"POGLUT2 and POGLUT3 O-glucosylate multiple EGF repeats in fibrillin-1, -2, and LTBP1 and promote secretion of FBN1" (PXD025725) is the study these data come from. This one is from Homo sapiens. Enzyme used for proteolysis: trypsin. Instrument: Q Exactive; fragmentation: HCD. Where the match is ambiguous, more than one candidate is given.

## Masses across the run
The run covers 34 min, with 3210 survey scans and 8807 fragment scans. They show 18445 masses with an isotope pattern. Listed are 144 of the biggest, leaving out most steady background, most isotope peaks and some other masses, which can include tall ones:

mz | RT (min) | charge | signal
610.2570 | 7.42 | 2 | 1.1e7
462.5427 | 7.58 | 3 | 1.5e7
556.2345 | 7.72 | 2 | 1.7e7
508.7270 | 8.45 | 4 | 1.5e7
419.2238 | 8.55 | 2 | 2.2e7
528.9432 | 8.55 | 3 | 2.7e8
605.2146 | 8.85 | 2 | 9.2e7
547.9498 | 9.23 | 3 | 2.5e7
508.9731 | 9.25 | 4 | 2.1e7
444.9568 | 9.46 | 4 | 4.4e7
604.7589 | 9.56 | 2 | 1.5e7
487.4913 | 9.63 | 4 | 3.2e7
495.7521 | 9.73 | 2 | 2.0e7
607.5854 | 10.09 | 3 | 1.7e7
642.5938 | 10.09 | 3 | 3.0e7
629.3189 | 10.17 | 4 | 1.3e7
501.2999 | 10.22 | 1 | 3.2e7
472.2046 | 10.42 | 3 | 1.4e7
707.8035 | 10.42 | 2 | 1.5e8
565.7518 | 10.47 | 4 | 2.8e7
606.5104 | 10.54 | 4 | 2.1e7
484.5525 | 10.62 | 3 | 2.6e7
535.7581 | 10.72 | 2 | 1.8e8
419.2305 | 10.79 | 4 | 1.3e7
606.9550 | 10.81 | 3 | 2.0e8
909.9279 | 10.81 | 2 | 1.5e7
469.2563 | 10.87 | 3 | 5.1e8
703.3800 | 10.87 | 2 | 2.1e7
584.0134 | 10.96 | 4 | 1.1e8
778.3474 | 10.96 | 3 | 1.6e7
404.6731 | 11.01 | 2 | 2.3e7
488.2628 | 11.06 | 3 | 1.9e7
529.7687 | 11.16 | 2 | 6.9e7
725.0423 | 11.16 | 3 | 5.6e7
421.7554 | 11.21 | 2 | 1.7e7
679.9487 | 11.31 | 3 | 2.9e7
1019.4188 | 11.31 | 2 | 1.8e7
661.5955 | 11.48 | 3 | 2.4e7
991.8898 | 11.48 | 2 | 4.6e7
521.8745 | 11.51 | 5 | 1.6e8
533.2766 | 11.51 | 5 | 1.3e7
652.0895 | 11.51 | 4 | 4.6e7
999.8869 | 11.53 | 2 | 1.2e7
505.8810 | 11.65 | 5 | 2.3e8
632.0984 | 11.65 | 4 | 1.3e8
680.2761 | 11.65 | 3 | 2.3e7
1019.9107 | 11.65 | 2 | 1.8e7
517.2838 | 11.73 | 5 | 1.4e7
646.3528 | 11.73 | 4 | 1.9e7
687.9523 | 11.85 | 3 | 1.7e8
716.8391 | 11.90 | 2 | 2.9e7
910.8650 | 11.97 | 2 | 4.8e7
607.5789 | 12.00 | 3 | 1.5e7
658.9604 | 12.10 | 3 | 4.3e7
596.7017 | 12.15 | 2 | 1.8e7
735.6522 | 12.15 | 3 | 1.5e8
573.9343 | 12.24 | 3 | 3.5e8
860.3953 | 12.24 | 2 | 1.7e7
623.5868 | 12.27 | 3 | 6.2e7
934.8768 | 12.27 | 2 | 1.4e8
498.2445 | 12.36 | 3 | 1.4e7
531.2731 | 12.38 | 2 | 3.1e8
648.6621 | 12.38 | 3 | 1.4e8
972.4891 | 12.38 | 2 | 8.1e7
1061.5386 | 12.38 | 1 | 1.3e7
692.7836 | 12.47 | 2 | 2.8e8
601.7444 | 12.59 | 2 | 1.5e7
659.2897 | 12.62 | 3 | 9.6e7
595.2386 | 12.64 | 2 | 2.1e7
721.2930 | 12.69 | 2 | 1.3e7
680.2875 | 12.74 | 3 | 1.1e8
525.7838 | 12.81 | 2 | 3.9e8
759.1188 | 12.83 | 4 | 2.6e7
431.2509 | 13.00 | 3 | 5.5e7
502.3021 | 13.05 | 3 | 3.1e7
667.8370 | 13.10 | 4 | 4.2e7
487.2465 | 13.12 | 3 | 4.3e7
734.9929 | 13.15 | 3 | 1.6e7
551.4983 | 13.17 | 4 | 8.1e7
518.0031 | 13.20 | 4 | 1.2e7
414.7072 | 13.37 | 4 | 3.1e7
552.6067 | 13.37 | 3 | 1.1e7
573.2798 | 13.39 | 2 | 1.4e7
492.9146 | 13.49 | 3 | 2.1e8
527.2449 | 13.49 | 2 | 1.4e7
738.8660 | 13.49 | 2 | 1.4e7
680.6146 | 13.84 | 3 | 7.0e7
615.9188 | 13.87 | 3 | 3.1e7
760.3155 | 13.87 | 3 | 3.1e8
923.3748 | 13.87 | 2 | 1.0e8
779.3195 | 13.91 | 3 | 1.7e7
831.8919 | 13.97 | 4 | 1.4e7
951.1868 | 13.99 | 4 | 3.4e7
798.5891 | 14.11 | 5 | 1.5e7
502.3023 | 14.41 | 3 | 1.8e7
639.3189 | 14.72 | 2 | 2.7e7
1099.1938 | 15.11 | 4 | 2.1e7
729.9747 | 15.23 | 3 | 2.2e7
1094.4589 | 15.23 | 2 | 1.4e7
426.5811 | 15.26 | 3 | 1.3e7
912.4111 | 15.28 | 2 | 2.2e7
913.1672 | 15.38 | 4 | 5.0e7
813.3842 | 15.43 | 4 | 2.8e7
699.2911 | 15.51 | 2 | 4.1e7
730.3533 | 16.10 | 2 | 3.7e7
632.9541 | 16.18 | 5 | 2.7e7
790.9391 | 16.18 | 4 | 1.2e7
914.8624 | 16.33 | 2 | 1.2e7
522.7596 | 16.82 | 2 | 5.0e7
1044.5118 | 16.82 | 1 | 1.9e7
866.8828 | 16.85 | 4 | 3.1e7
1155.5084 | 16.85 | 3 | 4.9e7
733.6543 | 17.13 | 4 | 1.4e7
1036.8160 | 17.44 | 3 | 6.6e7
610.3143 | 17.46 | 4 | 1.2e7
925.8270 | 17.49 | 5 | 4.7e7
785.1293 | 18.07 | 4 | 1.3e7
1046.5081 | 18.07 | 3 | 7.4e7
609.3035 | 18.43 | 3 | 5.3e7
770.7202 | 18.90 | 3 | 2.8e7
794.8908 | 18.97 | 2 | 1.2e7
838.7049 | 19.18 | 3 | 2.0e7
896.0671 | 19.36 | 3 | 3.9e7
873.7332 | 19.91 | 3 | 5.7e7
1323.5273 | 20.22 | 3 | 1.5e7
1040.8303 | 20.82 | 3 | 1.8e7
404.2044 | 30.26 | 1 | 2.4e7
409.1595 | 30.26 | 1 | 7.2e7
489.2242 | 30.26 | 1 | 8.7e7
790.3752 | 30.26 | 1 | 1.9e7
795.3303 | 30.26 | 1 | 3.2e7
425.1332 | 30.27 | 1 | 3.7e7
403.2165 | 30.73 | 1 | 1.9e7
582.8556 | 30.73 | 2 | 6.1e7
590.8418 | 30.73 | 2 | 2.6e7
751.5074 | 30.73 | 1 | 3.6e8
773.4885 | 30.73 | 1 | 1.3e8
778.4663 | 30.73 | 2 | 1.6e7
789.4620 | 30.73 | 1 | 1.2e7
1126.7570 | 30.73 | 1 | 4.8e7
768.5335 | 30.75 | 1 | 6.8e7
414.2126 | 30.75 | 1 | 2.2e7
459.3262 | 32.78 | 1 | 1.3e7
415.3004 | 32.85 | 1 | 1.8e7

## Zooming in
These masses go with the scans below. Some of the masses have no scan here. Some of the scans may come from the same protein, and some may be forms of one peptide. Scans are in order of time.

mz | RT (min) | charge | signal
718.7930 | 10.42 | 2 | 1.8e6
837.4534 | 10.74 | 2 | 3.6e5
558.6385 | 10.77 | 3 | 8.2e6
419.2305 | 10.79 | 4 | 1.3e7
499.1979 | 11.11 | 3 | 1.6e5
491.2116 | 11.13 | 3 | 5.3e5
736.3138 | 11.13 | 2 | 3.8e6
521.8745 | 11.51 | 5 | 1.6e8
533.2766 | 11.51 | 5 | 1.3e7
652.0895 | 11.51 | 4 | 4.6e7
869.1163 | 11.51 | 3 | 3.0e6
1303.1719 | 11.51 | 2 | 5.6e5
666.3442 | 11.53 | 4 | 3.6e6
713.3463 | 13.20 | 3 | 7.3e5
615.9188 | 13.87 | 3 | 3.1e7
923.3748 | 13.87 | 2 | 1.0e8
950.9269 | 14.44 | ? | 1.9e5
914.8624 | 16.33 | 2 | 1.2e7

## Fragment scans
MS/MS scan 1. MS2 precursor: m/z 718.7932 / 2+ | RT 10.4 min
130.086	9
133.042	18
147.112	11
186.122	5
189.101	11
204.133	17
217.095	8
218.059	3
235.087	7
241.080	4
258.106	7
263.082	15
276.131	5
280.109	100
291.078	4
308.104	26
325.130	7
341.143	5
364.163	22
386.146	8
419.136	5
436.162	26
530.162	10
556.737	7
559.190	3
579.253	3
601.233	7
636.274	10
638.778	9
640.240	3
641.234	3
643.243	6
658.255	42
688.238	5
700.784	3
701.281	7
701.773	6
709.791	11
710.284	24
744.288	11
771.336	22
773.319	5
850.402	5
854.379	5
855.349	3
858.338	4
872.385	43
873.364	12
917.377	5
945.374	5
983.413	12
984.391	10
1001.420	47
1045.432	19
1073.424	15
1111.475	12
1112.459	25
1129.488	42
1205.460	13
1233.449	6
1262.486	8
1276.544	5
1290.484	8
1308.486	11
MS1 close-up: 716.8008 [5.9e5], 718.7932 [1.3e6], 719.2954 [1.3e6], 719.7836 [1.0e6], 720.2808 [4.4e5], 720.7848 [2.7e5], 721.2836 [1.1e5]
Top candidate: C[Carbamidomethyl]FQETIGSQC[Carbamidomethyl]GK + a sodium ion in place of a proton (+21.982 Da) (site open) (prob. 0.90)
Protein: Latent-transforming growth factor beta-binding protein 1 (LTBP1, Q14766)
Annotation: 130.086 -> y1-17 | 133.042 -> a1 | 147.112 -> y1 | 186.122 -> y2-18 | 204.133 -> y2 | 218.059 -> internal C[Carbamidomethyl]G | 276.131 -> internal FQ | 280.109 -> a2 | 308.104 -> b2 | 364.163 -> y3 | 419.136 -> b3-17 | 436.162 -> b3 | 556.737 -> y10-17(2+) | 579.253 -> y5 | 636.274 -> y6 | 638.778 -> y11(2+) | 688.238 -> b5 | 709.791 -> parent-18(2+) | 710.284 -> parent-17(2+) | 850.402 -> y8 | 858.338 -> b7 | 917.377 -> a8 | 945.374 -> b8 | 983.413 -> y9-18 | 984.391 -> y9-17 | 1001.420 -> y9 | 1045.432 -> a9 | 1073.424 -> b9 | 1111.475 -> y10-18 | 1112.459 -> y10-17 | 1129.488 -> y10 | 1205.460 -> a10 | 1233.449 -> b10 | 1262.486 -> a11 | 1276.544 -> y11 | 1290.484 -> b11

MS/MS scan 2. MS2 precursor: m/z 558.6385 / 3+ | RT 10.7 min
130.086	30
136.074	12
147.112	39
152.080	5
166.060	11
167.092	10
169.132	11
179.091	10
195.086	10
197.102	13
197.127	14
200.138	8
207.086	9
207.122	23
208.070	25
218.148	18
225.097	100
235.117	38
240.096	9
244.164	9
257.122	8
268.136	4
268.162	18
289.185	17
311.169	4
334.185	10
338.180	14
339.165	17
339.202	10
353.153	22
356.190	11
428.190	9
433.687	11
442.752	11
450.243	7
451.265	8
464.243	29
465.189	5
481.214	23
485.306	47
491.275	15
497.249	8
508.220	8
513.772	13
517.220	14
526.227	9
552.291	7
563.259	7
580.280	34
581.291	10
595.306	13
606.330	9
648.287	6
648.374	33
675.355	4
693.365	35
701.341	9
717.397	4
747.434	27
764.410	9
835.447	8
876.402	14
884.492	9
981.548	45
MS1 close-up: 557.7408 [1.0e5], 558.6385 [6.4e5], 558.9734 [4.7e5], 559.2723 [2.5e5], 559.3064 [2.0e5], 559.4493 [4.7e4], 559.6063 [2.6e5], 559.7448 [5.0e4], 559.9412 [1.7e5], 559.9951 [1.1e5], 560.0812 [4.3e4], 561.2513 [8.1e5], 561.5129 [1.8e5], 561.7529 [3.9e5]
Top candidate: SHQQVIPHVYPVAAK (prob. 0.99)
Protein: Latent-transforming growth factor beta-binding protein 1 (LTBP1, Q14766)
Annotation: 130.086 -> y1-17 | 136.074 -> imm Y | 147.112 -> y1 | 169.132 -> internal PV-28 | 197.102 -> a2 | 197.127 -> internal PV | 200.138 -> y2-18 | 207.086 -> b2-18 | 207.122 -> internal PH-28 | 218.148 -> y2 | 225.097 -> b2 | 235.117 -> internal PH | 257.122 -> internal QQ | 268.162 -> internal PVA | 289.185 -> y3 | 334.185 -> internal PHV | 338.180 -> b6-18(2+) | 339.202 -> internal PVAA | 353.153 -> b3 | 356.190 -> internal QQV | 442.752 -> y8(2+) | 464.243 -> b8(2+) | 481.214 -> b4 | 485.306 -> y5 | 491.275 -> y9(2+) | 497.249 -> internal PHVY | 513.772 -> b9(2+) | 563.259 -> b5-17 | 580.280 -> b5 | 595.306 -> b10(2+) | 648.374 -> y6 | 675.355 -> b6-18 | 693.365 -> b6 | 747.434 -> y7 | 764.410 -> b14(2+) | 884.492 -> y8 | 981.548 -> y9

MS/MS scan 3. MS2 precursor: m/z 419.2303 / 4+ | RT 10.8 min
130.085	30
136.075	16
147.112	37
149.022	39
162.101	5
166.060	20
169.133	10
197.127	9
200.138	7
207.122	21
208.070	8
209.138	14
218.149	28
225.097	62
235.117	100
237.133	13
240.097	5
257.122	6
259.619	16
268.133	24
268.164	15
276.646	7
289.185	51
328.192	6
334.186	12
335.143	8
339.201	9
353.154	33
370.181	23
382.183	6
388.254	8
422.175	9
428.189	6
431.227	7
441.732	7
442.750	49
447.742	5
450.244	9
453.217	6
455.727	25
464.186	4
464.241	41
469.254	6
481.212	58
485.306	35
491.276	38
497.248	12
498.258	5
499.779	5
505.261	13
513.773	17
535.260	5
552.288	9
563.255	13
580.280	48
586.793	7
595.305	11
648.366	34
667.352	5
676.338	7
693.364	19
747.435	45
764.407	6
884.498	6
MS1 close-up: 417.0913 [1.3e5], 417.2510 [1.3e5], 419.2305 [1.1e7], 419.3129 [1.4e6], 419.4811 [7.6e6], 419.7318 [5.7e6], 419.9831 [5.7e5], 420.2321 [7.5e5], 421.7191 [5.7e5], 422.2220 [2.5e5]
The same neutral mass as scan 2, at another charge and at about the same time. Recurring here: that scan's y2, y3, y5, y6, y7, y8, y8(2+) and y9(2+).
Top candidate: SHQQVIPHVYPVAAK (prob. 0.99)
Protein: Latent-transforming growth factor beta-binding protein 1 (LTBP1, Q14766)
Annotation: 130.085 -> y1-17 | 136.075 -> imm Y | 147.112 -> y1 | 169.133 -> internal PV-28 | 197.127 -> internal PV | 200.138 -> y2-18 | 207.122 -> internal PH-28 | 209.138 -> internal HV-28 | 218.149 -> y2 | 225.097 -> b2 | 235.117 -> internal PH | 237.133 -> internal HV | 257.122 -> internal QQ | 268.164 -> internal PVA | 289.185 -> y3 | 334.186 -> internal PHV | 335.143 -> b3-18 | 339.201 -> internal PVAA | 353.154 -> b3 | 388.254 -> y4 | 431.227 -> internal YPVA | 442.750 -> y8(2+) | 453.217 -> a4 | 455.727 -> b8-17(2+) | 464.186 -> b4-17 | 464.241 -> b8(2+) | 481.212 -> b4 | 485.306 -> y5 | 491.276 -> y9(2+) | 497.248 -> internal PHVY | 505.261 -> b9-17(2+) | 513.773 -> b9(2+) | 552.288 -> a5 | 563.255 -> b5-17 | 580.280 -> b5 | 586.793 -> b10-17(2+) | 595.305 -> b10(2+) | 648.366 -> y6 | 676.338 -> b6-17 | 693.364 -> b6 | 747.435 -> y7 | 764.407 -> b14(2+) | 884.498 -> y8

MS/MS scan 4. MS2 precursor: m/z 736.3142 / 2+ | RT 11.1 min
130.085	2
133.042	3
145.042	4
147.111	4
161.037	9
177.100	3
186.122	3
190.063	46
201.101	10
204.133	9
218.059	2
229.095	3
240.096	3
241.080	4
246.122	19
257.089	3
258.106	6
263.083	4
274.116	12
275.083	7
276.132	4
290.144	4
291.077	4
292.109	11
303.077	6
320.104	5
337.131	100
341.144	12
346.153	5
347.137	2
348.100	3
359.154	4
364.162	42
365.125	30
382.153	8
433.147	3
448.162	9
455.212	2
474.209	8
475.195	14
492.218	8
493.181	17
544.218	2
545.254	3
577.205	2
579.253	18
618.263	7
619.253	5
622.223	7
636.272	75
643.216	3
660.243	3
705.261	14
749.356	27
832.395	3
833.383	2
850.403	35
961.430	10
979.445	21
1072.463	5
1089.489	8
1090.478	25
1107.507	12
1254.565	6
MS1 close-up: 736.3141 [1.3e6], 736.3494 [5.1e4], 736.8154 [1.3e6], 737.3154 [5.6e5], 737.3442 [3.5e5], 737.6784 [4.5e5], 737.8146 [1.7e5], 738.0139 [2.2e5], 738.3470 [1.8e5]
Compared with scan 1, this peptide measures about 35.04 Da heavier. Shared peaks include that scan's y1, y2, y3, y5, y6 and y8.
Top candidate: [Carbamidomethyl]-C[Carbamidomethyl]FQETIGSQC[Carbamidomethyl]GK (prob. 0.90)
Protein: Latent-transforming growth factor beta-binding protein 1 (LTBP1, Q14766)
Annotation: 130.085 -> y1-17 | 133.042 -> imm C(cam) | 147.111 -> y1 | 186.122 -> y2-18 | 190.063 -> a1 | 204.133 -> y2 | 218.059 -> b1 | 240.096 -> internal QE-18 | 258.106 -> internal QE | 276.132 -> internal FQ | 337.131 -> a2 | 341.144 -> internal QET-18 | 346.153 -> y3-18 | 347.137 -> y3-17 | 359.154 -> internal QET | 364.162 -> y3 | 365.125 -> b2 | 433.147 -> internal GSQC[Carbamidomethyl] | 474.209 -> y4-18 | 475.195 -> y4-17 | 492.218 -> y4 | 493.181 -> b3 | 545.254 -> y10-18(2+) | 579.253 -> y5 | 618.263 -> y6-18 | 619.253 -> y6-17 | 622.223 -> b4 | 636.272 -> y6 | 705.261 -> b5-18 | 749.356 -> y7 | 832.395 -> y8-18 | 833.383 -> y8-17 | 850.403 -> y8 | 961.430 -> y9-18 | 979.445 -> y9 | 1089.489 -> y10-18 | 1090.478 -> y10-17 | 1107.507 -> y10 | 1254.565 -> y11

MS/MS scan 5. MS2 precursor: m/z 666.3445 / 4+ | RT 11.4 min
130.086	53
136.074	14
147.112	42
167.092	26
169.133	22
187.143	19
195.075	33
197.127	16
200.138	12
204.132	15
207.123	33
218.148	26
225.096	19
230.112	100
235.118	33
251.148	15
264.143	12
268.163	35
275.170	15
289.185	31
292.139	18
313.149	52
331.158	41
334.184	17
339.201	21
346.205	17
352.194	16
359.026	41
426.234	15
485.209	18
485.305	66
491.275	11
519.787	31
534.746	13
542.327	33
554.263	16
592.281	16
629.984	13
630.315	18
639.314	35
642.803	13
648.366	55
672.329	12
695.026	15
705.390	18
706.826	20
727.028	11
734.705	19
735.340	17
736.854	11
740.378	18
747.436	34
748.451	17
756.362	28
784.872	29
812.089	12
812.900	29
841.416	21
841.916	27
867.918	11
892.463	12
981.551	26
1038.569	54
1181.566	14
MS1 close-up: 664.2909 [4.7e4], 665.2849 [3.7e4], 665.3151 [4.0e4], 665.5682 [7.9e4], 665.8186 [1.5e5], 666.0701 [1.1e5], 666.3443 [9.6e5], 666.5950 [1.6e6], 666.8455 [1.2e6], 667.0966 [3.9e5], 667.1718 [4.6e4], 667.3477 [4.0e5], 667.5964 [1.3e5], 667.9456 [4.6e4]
Relative to scan 2, this peptide measures about 988.46 Da heavier. The peaks in common include that scan's y1, y2, y3, y5, y6 and y7.
Top candidate: TQTIHSTYSHQQVIPH[Carbamidomethyl]VYPVAAK (prob. 0.65)
Protein: Latent-transforming growth factor beta-binding protein 1 (LTBP1, Q14766), if the peptide is right
Annotation: 130.086 -> y1-17 | 136.074 -> imm Y | 147.112 -> y1 | 169.133 -> internal PV-28 | 197.127 -> internal PV | 200.138 -> y2-18 | 218.148 -> y2 | 225.096 -> internal HS | 230.112 -> b2 | 251.148 -> internal IH | 264.143 -> internal PH[Carbamidomethyl]-28 | 268.163 -> internal PVA | 289.185 -> y3 | 292.139 -> internal PH[Carbamidomethyl] | 313.149 -> b3-18 | 331.158 -> b3 | 334.184 -> internal TIH-18 | 339.201 -> internal PVAA | 352.194 -> internal TIH | 426.234 -> b4-18 | 485.305 -> y5 | 519.787 -> y9(2+) | 639.314 -> b16(3+) | 642.803 -> b11(2+) | 648.366 -> y6 | 672.329 -> b17(3+) | 706.826 -> b12(2+) | 740.378 -> y19(3+) | 747.436 -> y7 | 756.362 -> b13(2+) | 812.900 -> b14(2+) | 1038.569 -> y9

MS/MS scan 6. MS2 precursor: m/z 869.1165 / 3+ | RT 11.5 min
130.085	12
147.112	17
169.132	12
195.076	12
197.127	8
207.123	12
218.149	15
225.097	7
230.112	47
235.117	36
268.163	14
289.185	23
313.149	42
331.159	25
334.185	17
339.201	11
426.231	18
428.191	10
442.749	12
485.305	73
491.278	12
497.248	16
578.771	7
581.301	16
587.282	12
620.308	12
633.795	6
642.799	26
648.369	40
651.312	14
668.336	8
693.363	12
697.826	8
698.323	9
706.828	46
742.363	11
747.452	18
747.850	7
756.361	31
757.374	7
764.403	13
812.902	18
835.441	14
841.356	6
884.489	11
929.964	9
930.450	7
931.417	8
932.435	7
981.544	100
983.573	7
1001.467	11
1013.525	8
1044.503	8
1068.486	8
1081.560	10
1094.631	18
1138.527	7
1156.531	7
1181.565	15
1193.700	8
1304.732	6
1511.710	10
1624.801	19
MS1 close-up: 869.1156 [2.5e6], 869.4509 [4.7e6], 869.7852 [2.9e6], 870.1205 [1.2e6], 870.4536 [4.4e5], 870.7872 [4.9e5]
Compared with scan 2, this peptide measures about 931.43 Da heavier. The peaks in common include that scan's y2, y3, y5, y6, y8, y8(2+), y9 and y9(2+). Shifted by that mass, divided by the ion's charge: that scan's b2 to 1156.531 (b10 here), b5 to 1511.710 (b13 here), b6 to 1624.801 (b14 here), b8(2+) to 929.964 (b16(2+) here).
Top candidate: TQTIHSTYSHQQVIPHVYPVAAK (prob. 0.99)
Protein: Latent-transforming growth factor beta-binding protein 1 (LTBP1, Q14766)
Annotation: 130.085 -> y1-17 | 147.112 -> y1 | 169.132 -> internal PV-28 | 197.127 -> internal PV | 207.123 -> internal PH-28 | 218.149 -> y2 | 225.097 -> internal HS | 230.112 -> b2 | 235.117 -> internal PH | 268.163 -> internal PVA | 289.185 -> y3 | 313.149 -> b3-18 | 331.159 -> b3 | 334.185 -> internal PHV | 339.201 -> internal PVAA | 426.231 -> b4-18 | 442.749 -> y8(2+) | 485.305 -> y5 | 491.278 -> y9(2+) | 497.248 -> internal PHVY | 578.771 -> b10(2+) | 581.301 -> b5 | 633.795 -> b11-18(2+) | 642.799 -> b11(2+) | 648.369 -> y6 | 651.312 -> b6-17 | 668.336 -> b6 | 693.363 -> internal PHVYPV | 697.826 -> b12-18(2+) | 698.323 -> b12-18(2+) isotope | 706.828 -> b12(2+) | 747.850 -> b13-17(2+) | 756.361 -> b13(2+) | 812.902 -> b14(2+) | 835.441 -> y22(3+) | 884.489 -> y8 | 929.964 -> b16(2+) | 932.435 -> b8 | 981.544 -> y9 | 1001.467 -> b9-18 | 1081.560 -> y19(2+) | 1094.631 -> y10 | 1138.527 -> b10-18 | 1156.531 -> b10 | 1193.700 -> y11 | 1304.732 -> y12-17 | 1511.710 -> b13 | 1624.801 -> b14

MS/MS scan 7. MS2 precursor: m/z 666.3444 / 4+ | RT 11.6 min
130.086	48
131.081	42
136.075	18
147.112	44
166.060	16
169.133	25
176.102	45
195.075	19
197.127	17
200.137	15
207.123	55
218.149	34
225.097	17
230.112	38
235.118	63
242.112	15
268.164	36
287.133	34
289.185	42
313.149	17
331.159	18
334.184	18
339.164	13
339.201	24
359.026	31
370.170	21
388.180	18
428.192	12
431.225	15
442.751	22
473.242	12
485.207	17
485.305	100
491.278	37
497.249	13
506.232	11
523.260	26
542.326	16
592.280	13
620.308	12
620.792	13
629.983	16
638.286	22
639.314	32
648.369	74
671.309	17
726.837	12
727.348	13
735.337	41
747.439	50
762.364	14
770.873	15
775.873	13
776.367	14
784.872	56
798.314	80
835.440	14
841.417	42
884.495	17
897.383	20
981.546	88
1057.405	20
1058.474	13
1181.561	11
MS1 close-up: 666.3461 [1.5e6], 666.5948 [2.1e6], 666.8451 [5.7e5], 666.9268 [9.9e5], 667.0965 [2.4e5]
Top candidate: [Carbamidomethyl]-TQTIHSTYSHQQVIPHVYPVAAK (prob. 0.40); else TQTIH[Carbamidomethyl]STYSHQQVIPHVYPVAAK (prob. 0.30); else TQTIHSTYSH[Carbamidomethyl]QQVIPHVYPVAAK (prob. 0.10)
Localization is not certain.
Protein: Latent-transforming growth factor beta-binding protein 1 (LTBP1, Q14766), if the peptide is right
Annotation for the first candidate: 130.086 -> y1-17 | 131.081 -> a1 | 136.075 -> imm Y | 147.112 -> y1 | 169.133 -> internal PV-28 | 197.127 -> internal PV | 200.137 -> y2-18 | 207.123 -> internal PH-28 | 218.149 -> y2 | 225.097 -> internal HS | 230.112 -> internal QT | 235.118 -> internal PH | 268.164 -> internal PVA | 287.133 -> b2 | 289.185 -> y3 | 334.184 -> internal PHV | 339.201 -> internal PVAA | 370.170 -> b3-18 | 388.180 -> b3 | 431.225 -> internal YPVA | 442.751 -> y8(2+) | 485.305 -> y5 | 491.278 -> y9(2+) | 497.249 -> internal PHVY | 620.308 -> b5-18 | 639.314 -> b16(3+) | 648.369 -> y6 | 671.309 -> b11(2+) | 735.337 -> b12(2+) | 747.439 -> y7 | 775.873 -> b13-18(2+) | 784.872 -> b13(2+) | 835.440 -> y22(3+) | 841.417 -> b14(2+) | 884.495 -> y8 | 981.546 -> y9

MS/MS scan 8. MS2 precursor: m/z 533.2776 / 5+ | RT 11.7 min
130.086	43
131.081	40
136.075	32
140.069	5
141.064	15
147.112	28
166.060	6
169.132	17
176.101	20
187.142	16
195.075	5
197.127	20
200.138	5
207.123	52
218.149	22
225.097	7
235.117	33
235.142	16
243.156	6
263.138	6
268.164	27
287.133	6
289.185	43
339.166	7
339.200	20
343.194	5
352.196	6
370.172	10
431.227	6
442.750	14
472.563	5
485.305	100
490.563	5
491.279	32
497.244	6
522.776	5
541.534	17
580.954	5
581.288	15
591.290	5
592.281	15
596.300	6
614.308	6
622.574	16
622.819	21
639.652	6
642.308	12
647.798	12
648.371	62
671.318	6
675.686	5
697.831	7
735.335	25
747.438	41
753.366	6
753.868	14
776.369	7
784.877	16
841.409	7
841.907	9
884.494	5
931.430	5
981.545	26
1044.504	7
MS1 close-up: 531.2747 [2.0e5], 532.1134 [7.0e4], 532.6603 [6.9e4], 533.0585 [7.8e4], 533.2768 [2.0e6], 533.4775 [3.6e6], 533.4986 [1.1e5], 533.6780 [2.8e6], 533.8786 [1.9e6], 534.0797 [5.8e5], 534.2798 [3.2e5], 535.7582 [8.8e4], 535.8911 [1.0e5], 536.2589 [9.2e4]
Compared with scan 6, this peptide measures about 57.02 Da heavier. Recurring here: that scan's y2, y3, y5, y6, y8, y8(2+), y9 and y9(2+). Moved by the same mass, divided by the ion's charge: scan 6's b2 to 287.133, b11(2+) to 671.318, b12(2+) to 735.335, b13(2+) to 784.877, b14(2+) to 841.409.
Top candidate: [Carbamidomethyl]-TQTIHSTYSHQQVIPHVYPVAAK (prob. 0.70)
Protein: Latent-transforming growth factor beta-binding protein 1 (LTBP1, Q14766), if the peptide is right
Annotation: 130.086 -> y1-17 | 131.081 -> a1 | 136.075 -> imm Y | 147.112 -> y1 | 169.132 -> internal PV-28 | 197.127 -> internal PV | 200.138 -> y2-18 | 207.123 -> internal PH-28 | 218.149 -> y2 | 225.097 -> internal HS | 235.117 -> internal PH | 235.142 -> internal VY-28 | 243.156 -> y5(2+) | 263.138 -> internal VY | 268.164 -> internal PVA | 287.133 -> b2 | 289.185 -> y3 | 339.200 -> internal PVAA | 343.194 -> internal QTI | 352.196 -> internal TIH | 370.172 -> b3-18 | 431.227 -> internal YPVA | 442.750 -> y8(2+) | 485.305 -> y5 | 490.563 -> b12(3+) | 491.279 -> y9(2+) | 497.244 -> internal PHVY | 648.371 -> y6 | 671.318 -> b11(2+) | 675.686 -> y18(3+) | 735.335 -> b12(2+) | 747.438 -> y7 | 784.877 -> b13(2+) | 841.409 -> b14(2+) | 841.907 -> b14(2+) isotope | 884.494 -> y8 | 981.545 -> y9

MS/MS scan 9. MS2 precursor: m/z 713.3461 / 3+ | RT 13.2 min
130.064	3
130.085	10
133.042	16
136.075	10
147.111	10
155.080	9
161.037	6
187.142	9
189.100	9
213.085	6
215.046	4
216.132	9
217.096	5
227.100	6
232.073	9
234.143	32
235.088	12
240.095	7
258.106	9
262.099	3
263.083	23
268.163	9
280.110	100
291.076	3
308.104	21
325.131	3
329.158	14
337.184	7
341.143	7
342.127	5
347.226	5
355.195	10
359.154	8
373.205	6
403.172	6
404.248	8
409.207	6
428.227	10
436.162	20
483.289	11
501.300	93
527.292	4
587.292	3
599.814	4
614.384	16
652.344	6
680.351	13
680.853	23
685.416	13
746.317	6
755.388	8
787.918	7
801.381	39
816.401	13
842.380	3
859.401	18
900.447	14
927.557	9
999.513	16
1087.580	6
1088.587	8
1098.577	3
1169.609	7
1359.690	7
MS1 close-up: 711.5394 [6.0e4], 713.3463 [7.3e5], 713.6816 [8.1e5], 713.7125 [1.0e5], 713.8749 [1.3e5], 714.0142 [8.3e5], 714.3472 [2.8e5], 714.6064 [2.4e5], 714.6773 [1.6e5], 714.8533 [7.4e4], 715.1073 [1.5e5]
Compared with scan 1, the neutral mass is about 701.44 Da heavier. Shared peaks include that scan's b2, b3 and y1.
Top candidate: C[Carbamidomethyl]FQETIGSQC[Carbamidomethyl]GK[Carbamidomethyl]ALPGLSK (prob. 0.75)
Protein: Latent-transforming growth factor beta-binding protein 1 (LTBP1, Q14766), if the peptide is right
Annotation: 130.085 -> y1-17 | 133.042 -> a1 | 147.111 -> y1 | 155.080 -> internal PG | 216.132 -> y2-18 | 234.143 -> y2 | 240.095 -> internal QE-18 | 258.106 -> internal QE | 268.163 -> internal LPG | 280.110 -> a2 | 308.104 -> b2 | 341.143 -> internal QET-18 | 347.226 -> y3 | 355.195 -> internal PGLS | 359.154 -> internal QET | 403.172 -> internal C[Carbamidomethyl]GK[Carbamidomethyl] | 404.248 -> y4 | 436.162 -> b3 | 483.289 -> y5-18 | 501.300 -> y5 | 599.814 -> y11-17(2+) | 614.384 -> y6 | 680.351 -> y13(2+) | 685.416 -> y7 | 927.557 -> y9 | 1087.580 -> y10 | 1088.587 -> y10 isotope | 1359.690 -> y13

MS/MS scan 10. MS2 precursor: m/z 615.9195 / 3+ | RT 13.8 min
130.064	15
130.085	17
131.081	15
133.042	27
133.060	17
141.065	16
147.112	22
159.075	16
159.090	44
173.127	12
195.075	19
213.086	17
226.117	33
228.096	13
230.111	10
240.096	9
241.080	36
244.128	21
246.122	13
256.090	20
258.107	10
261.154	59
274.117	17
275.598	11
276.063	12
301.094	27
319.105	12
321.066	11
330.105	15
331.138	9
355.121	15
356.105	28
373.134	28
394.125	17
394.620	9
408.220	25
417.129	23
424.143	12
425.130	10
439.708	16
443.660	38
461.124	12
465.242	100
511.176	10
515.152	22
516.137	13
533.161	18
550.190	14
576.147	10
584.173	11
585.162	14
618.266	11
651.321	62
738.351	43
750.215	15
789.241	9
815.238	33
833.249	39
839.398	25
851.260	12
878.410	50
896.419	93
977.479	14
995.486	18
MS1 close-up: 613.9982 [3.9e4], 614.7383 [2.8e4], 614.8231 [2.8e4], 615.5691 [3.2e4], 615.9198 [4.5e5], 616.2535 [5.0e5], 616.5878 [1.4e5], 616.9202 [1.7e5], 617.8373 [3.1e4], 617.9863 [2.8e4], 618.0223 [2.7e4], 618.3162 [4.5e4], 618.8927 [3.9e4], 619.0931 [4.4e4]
Top candidate: QEDC[Carbamidomethyl]C[Carbamidomethyl]GTVGTSWGFNK (prob. 0.99)
Protein: Latent-transforming growth factor beta-binding protein 1 (LTBP1, Q14766)
Annotation: 130.085 -> y1-17 | 131.081 -> y2(2+) | 133.042 -> imm C(cam) | 141.065 -> internal GT-18 | 147.112 -> y1 | 159.075 -> internal GT | 159.090 -> imm W | 230.111 -> a2 | 240.096 -> b2-18 | 241.080 -> b2-17 | 244.128 -> y2-17 | 246.122 -> internal SW-28 | 258.107 -> b2 | 261.154 -> y2 | 274.117 -> internal SW | 276.063 -> internal DC[Carbamidomethyl] | 301.094 -> internal C[Carbamidomethyl]GT-18 | 319.105 -> internal C[Carbamidomethyl]GT | 321.066 -> internal C[Carbamidomethyl]C[Carbamidomethyl] | 331.138 -> internal SWG | 355.121 -> b3-18 | 356.105 -> b3-17 | 373.134 -> b3 | 408.220 -> y3 | 439.708 -> y8-18(2+) | 465.242 -> y4 | 515.152 -> b4-18 | 516.137 -> b4-17 | 533.161 -> b4 | 651.321 -> y5 | 738.351 -> y6 | 750.215 -> b6 | 833.249 -> b7-18 | 839.398 -> y7 | 851.260 -> b7 | 878.410 -> y8-18 | 896.419 -> y8 | 977.479 -> y9-18 | 995.486 -> y9

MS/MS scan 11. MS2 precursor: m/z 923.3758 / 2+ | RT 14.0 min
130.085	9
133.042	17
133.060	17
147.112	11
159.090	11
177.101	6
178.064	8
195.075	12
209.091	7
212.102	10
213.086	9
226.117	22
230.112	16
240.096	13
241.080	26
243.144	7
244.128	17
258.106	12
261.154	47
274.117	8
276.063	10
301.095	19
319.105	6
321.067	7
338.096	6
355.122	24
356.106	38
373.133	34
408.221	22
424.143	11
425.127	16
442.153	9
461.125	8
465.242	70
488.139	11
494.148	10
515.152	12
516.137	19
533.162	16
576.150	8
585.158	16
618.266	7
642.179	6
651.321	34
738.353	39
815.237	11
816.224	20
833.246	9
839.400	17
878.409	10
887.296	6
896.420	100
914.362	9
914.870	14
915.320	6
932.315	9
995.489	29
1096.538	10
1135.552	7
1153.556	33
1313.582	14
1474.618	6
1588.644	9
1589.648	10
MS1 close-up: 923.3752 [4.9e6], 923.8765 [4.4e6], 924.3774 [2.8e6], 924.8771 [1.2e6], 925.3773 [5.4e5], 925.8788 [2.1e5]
The same neutral mass as scan 10, at another charge and at about the same time. Shared peaks include that scan's y2, y3, y4, y5, y6, y7, y8 and y9.
Top candidate: QEDC[Carbamidomethyl]C[Carbamidomethyl]GTVGTSWGFNK (prob. 0.99)
Protein: Latent-transforming growth factor beta-binding protein 1 (LTBP1, Q14766)
Annotation: 130.085 -> y1-17 | 133.042 -> imm C(cam) | 147.112 -> y1 | 159.090 -> imm W | 230.112 -> a2 | 240.096 -> b2-18 | 241.080 -> b2-17 | 243.144 -> y2-18 | 244.128 -> y2-17 | 258.106 -> b2 | 261.154 -> y2 | 274.117 -> internal SW | 276.063 -> internal DC[Carbamidomethyl] | 301.095 -> internal C[Carbamidomethyl]GT-18 | 319.105 -> internal C[Carbamidomethyl]GT | 321.067 -> internal C[Carbamidomethyl]C[Carbamidomethyl] | 355.122 -> b3-18 | 356.106 -> b3-17 | 373.133 -> b3 | 408.221 -> y3 | 465.242 -> y4 | 515.152 -> b4-18 | 516.137 -> b4-17 | 533.162 -> b4 | 651.321 -> y5 | 738.353 -> y6 | 833.246 -> b7-18 | 839.400 -> y7 | 878.409 -> y8-18 | 896.420 -> y8 | 914.362 -> parent-18(2+) | 914.870 -> parent-18(2+) isotope | 932.315 -> b8-18 | 995.489 -> y9 | 1096.538 -> y10 | 1135.552 -> y11-18 | 1153.556 -> y11 | 1313.582 -> y12 | 1588.644 -> y14 | 1589.648 -> y14 isotope

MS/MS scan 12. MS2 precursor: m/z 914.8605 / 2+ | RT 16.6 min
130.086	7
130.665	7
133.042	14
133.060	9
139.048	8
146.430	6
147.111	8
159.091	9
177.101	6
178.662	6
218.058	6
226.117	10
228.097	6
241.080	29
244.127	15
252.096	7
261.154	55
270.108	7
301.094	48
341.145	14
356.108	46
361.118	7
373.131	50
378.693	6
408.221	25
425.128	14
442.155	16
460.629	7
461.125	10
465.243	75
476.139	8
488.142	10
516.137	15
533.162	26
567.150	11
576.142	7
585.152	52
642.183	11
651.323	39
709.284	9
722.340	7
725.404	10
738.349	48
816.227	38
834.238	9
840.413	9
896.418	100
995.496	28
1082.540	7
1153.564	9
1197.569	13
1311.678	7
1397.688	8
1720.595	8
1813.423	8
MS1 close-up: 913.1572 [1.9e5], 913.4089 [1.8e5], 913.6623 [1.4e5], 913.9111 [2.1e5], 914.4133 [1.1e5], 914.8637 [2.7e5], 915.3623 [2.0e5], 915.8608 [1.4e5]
Against scan 10, this peptide measures about 17.03 Da lighter. Recurring here: scan 10's y1, y2, y3, y4, y5, y6, y8 and y9. Shifted by that mass: scan 10's b2 to 241.080, b3 to 356.108, b4 to 516.137, b7 to 834.238.
Top candidate: [Gln->pyro-Glu]-QEDC[Carbamidomethyl]C[Carbamidomethyl]GTVGTSWGFNK (prob. 0.99)
Protein: Latent-transforming growth factor beta-binding protein 1 (LTBP1, Q14766)
Annotation: 130.086 -> y1-17 | 133.042 -> imm C(cam) | 147.111 -> y1 | 159.091 -> imm W | 218.058 -> internal C[Carbamidomethyl]G | 241.080 -> b2 | 244.127 -> y2-17 | 261.154 -> y2 | 356.108 -> b3 | 408.221 -> y3 | 465.243 -> y4 | 488.142 -> a4 | 516.137 -> b4 | 651.323 -> y5 | 738.349 -> y6 | 816.227 -> b7-18 | 834.238 -> b7 | 896.418 -> y8 | 995.496 -> y9 | 1153.564 -> y11

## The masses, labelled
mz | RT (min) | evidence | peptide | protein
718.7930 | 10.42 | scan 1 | C[Carbamidomethyl]FQETIGSQC[Carbamidomethyl]GK, carrying a sodium ion in place of a proton (+21.982 Da) at an undetermined site | LTBP1
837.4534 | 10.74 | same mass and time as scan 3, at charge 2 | SHQQVIPHVYPVAAK | LTBP1
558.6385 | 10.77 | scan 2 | SHQQVIPHVYPVAAK | LTBP1
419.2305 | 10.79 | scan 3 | SHQQVIPHVYPVAAK | LTBP1
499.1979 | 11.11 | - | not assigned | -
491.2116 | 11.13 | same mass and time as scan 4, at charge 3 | [Carbamidomethyl]-C[Carbamidomethyl]FQETIGSQC[Carbamidomethyl]GK | LTBP1
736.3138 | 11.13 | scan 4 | [Carbamidomethyl]-C[Carbamidomethyl]FQETIGSQC[Carbamidomethyl]GK | LTBP1
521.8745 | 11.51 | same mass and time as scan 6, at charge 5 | TQTIHSTYSHQQVIPHVYPVAAK | LTBP1
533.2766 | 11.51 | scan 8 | [Carbamidomethyl]-TQTIHSTYSHQQVIPHVYPVAAK (uncertain) | LTBP1, if the peptide is right
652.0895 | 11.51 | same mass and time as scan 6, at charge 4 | TQTIHSTYSHQQVIPHVYPVAAK | LTBP1
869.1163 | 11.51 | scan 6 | TQTIHSTYSHQQVIPHVYPVAAK | LTBP1
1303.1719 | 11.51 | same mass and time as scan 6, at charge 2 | TQTIHSTYSHQQVIPHVYPVAAK | LTBP1
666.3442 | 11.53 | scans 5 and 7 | TQTIHSTYSHQQVIPH[Carbamidomethyl]VYPVAAK (uncertain) | LTBP1, if the peptide is right
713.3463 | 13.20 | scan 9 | C[Carbamidomethyl]FQETIGSQC[Carbamidomethyl]GK[Carbamidomethyl]ALPGLSK (uncertain) | LTBP1, if the peptide is right
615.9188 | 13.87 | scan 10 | QEDC[Carbamidomethyl]C[Carbamidomethyl]GTVGTSWGFNK | LTBP1
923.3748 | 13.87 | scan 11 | QEDC[Carbamidomethyl]C[Carbamidomethyl]GTVGTSWGFNK | LTBP1
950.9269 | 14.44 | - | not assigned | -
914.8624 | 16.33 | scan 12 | [Gln->pyro-Glu]-QEDC[Carbamidomethyl]C[Carbamidomethyl]GTVGTSWGFNK | LTBP1

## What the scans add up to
- Scans 1, 2, 3, 4, 6, 10, 11 and 12: 4 peptides of Latent-transforming growth factor beta-binding protein 1 (LTBP1, Q14766). These scans cover residues 531-553, 559-570 and 578-593 of its 1721 residues. Scans 5, 7, 8 and 9 may belong here too.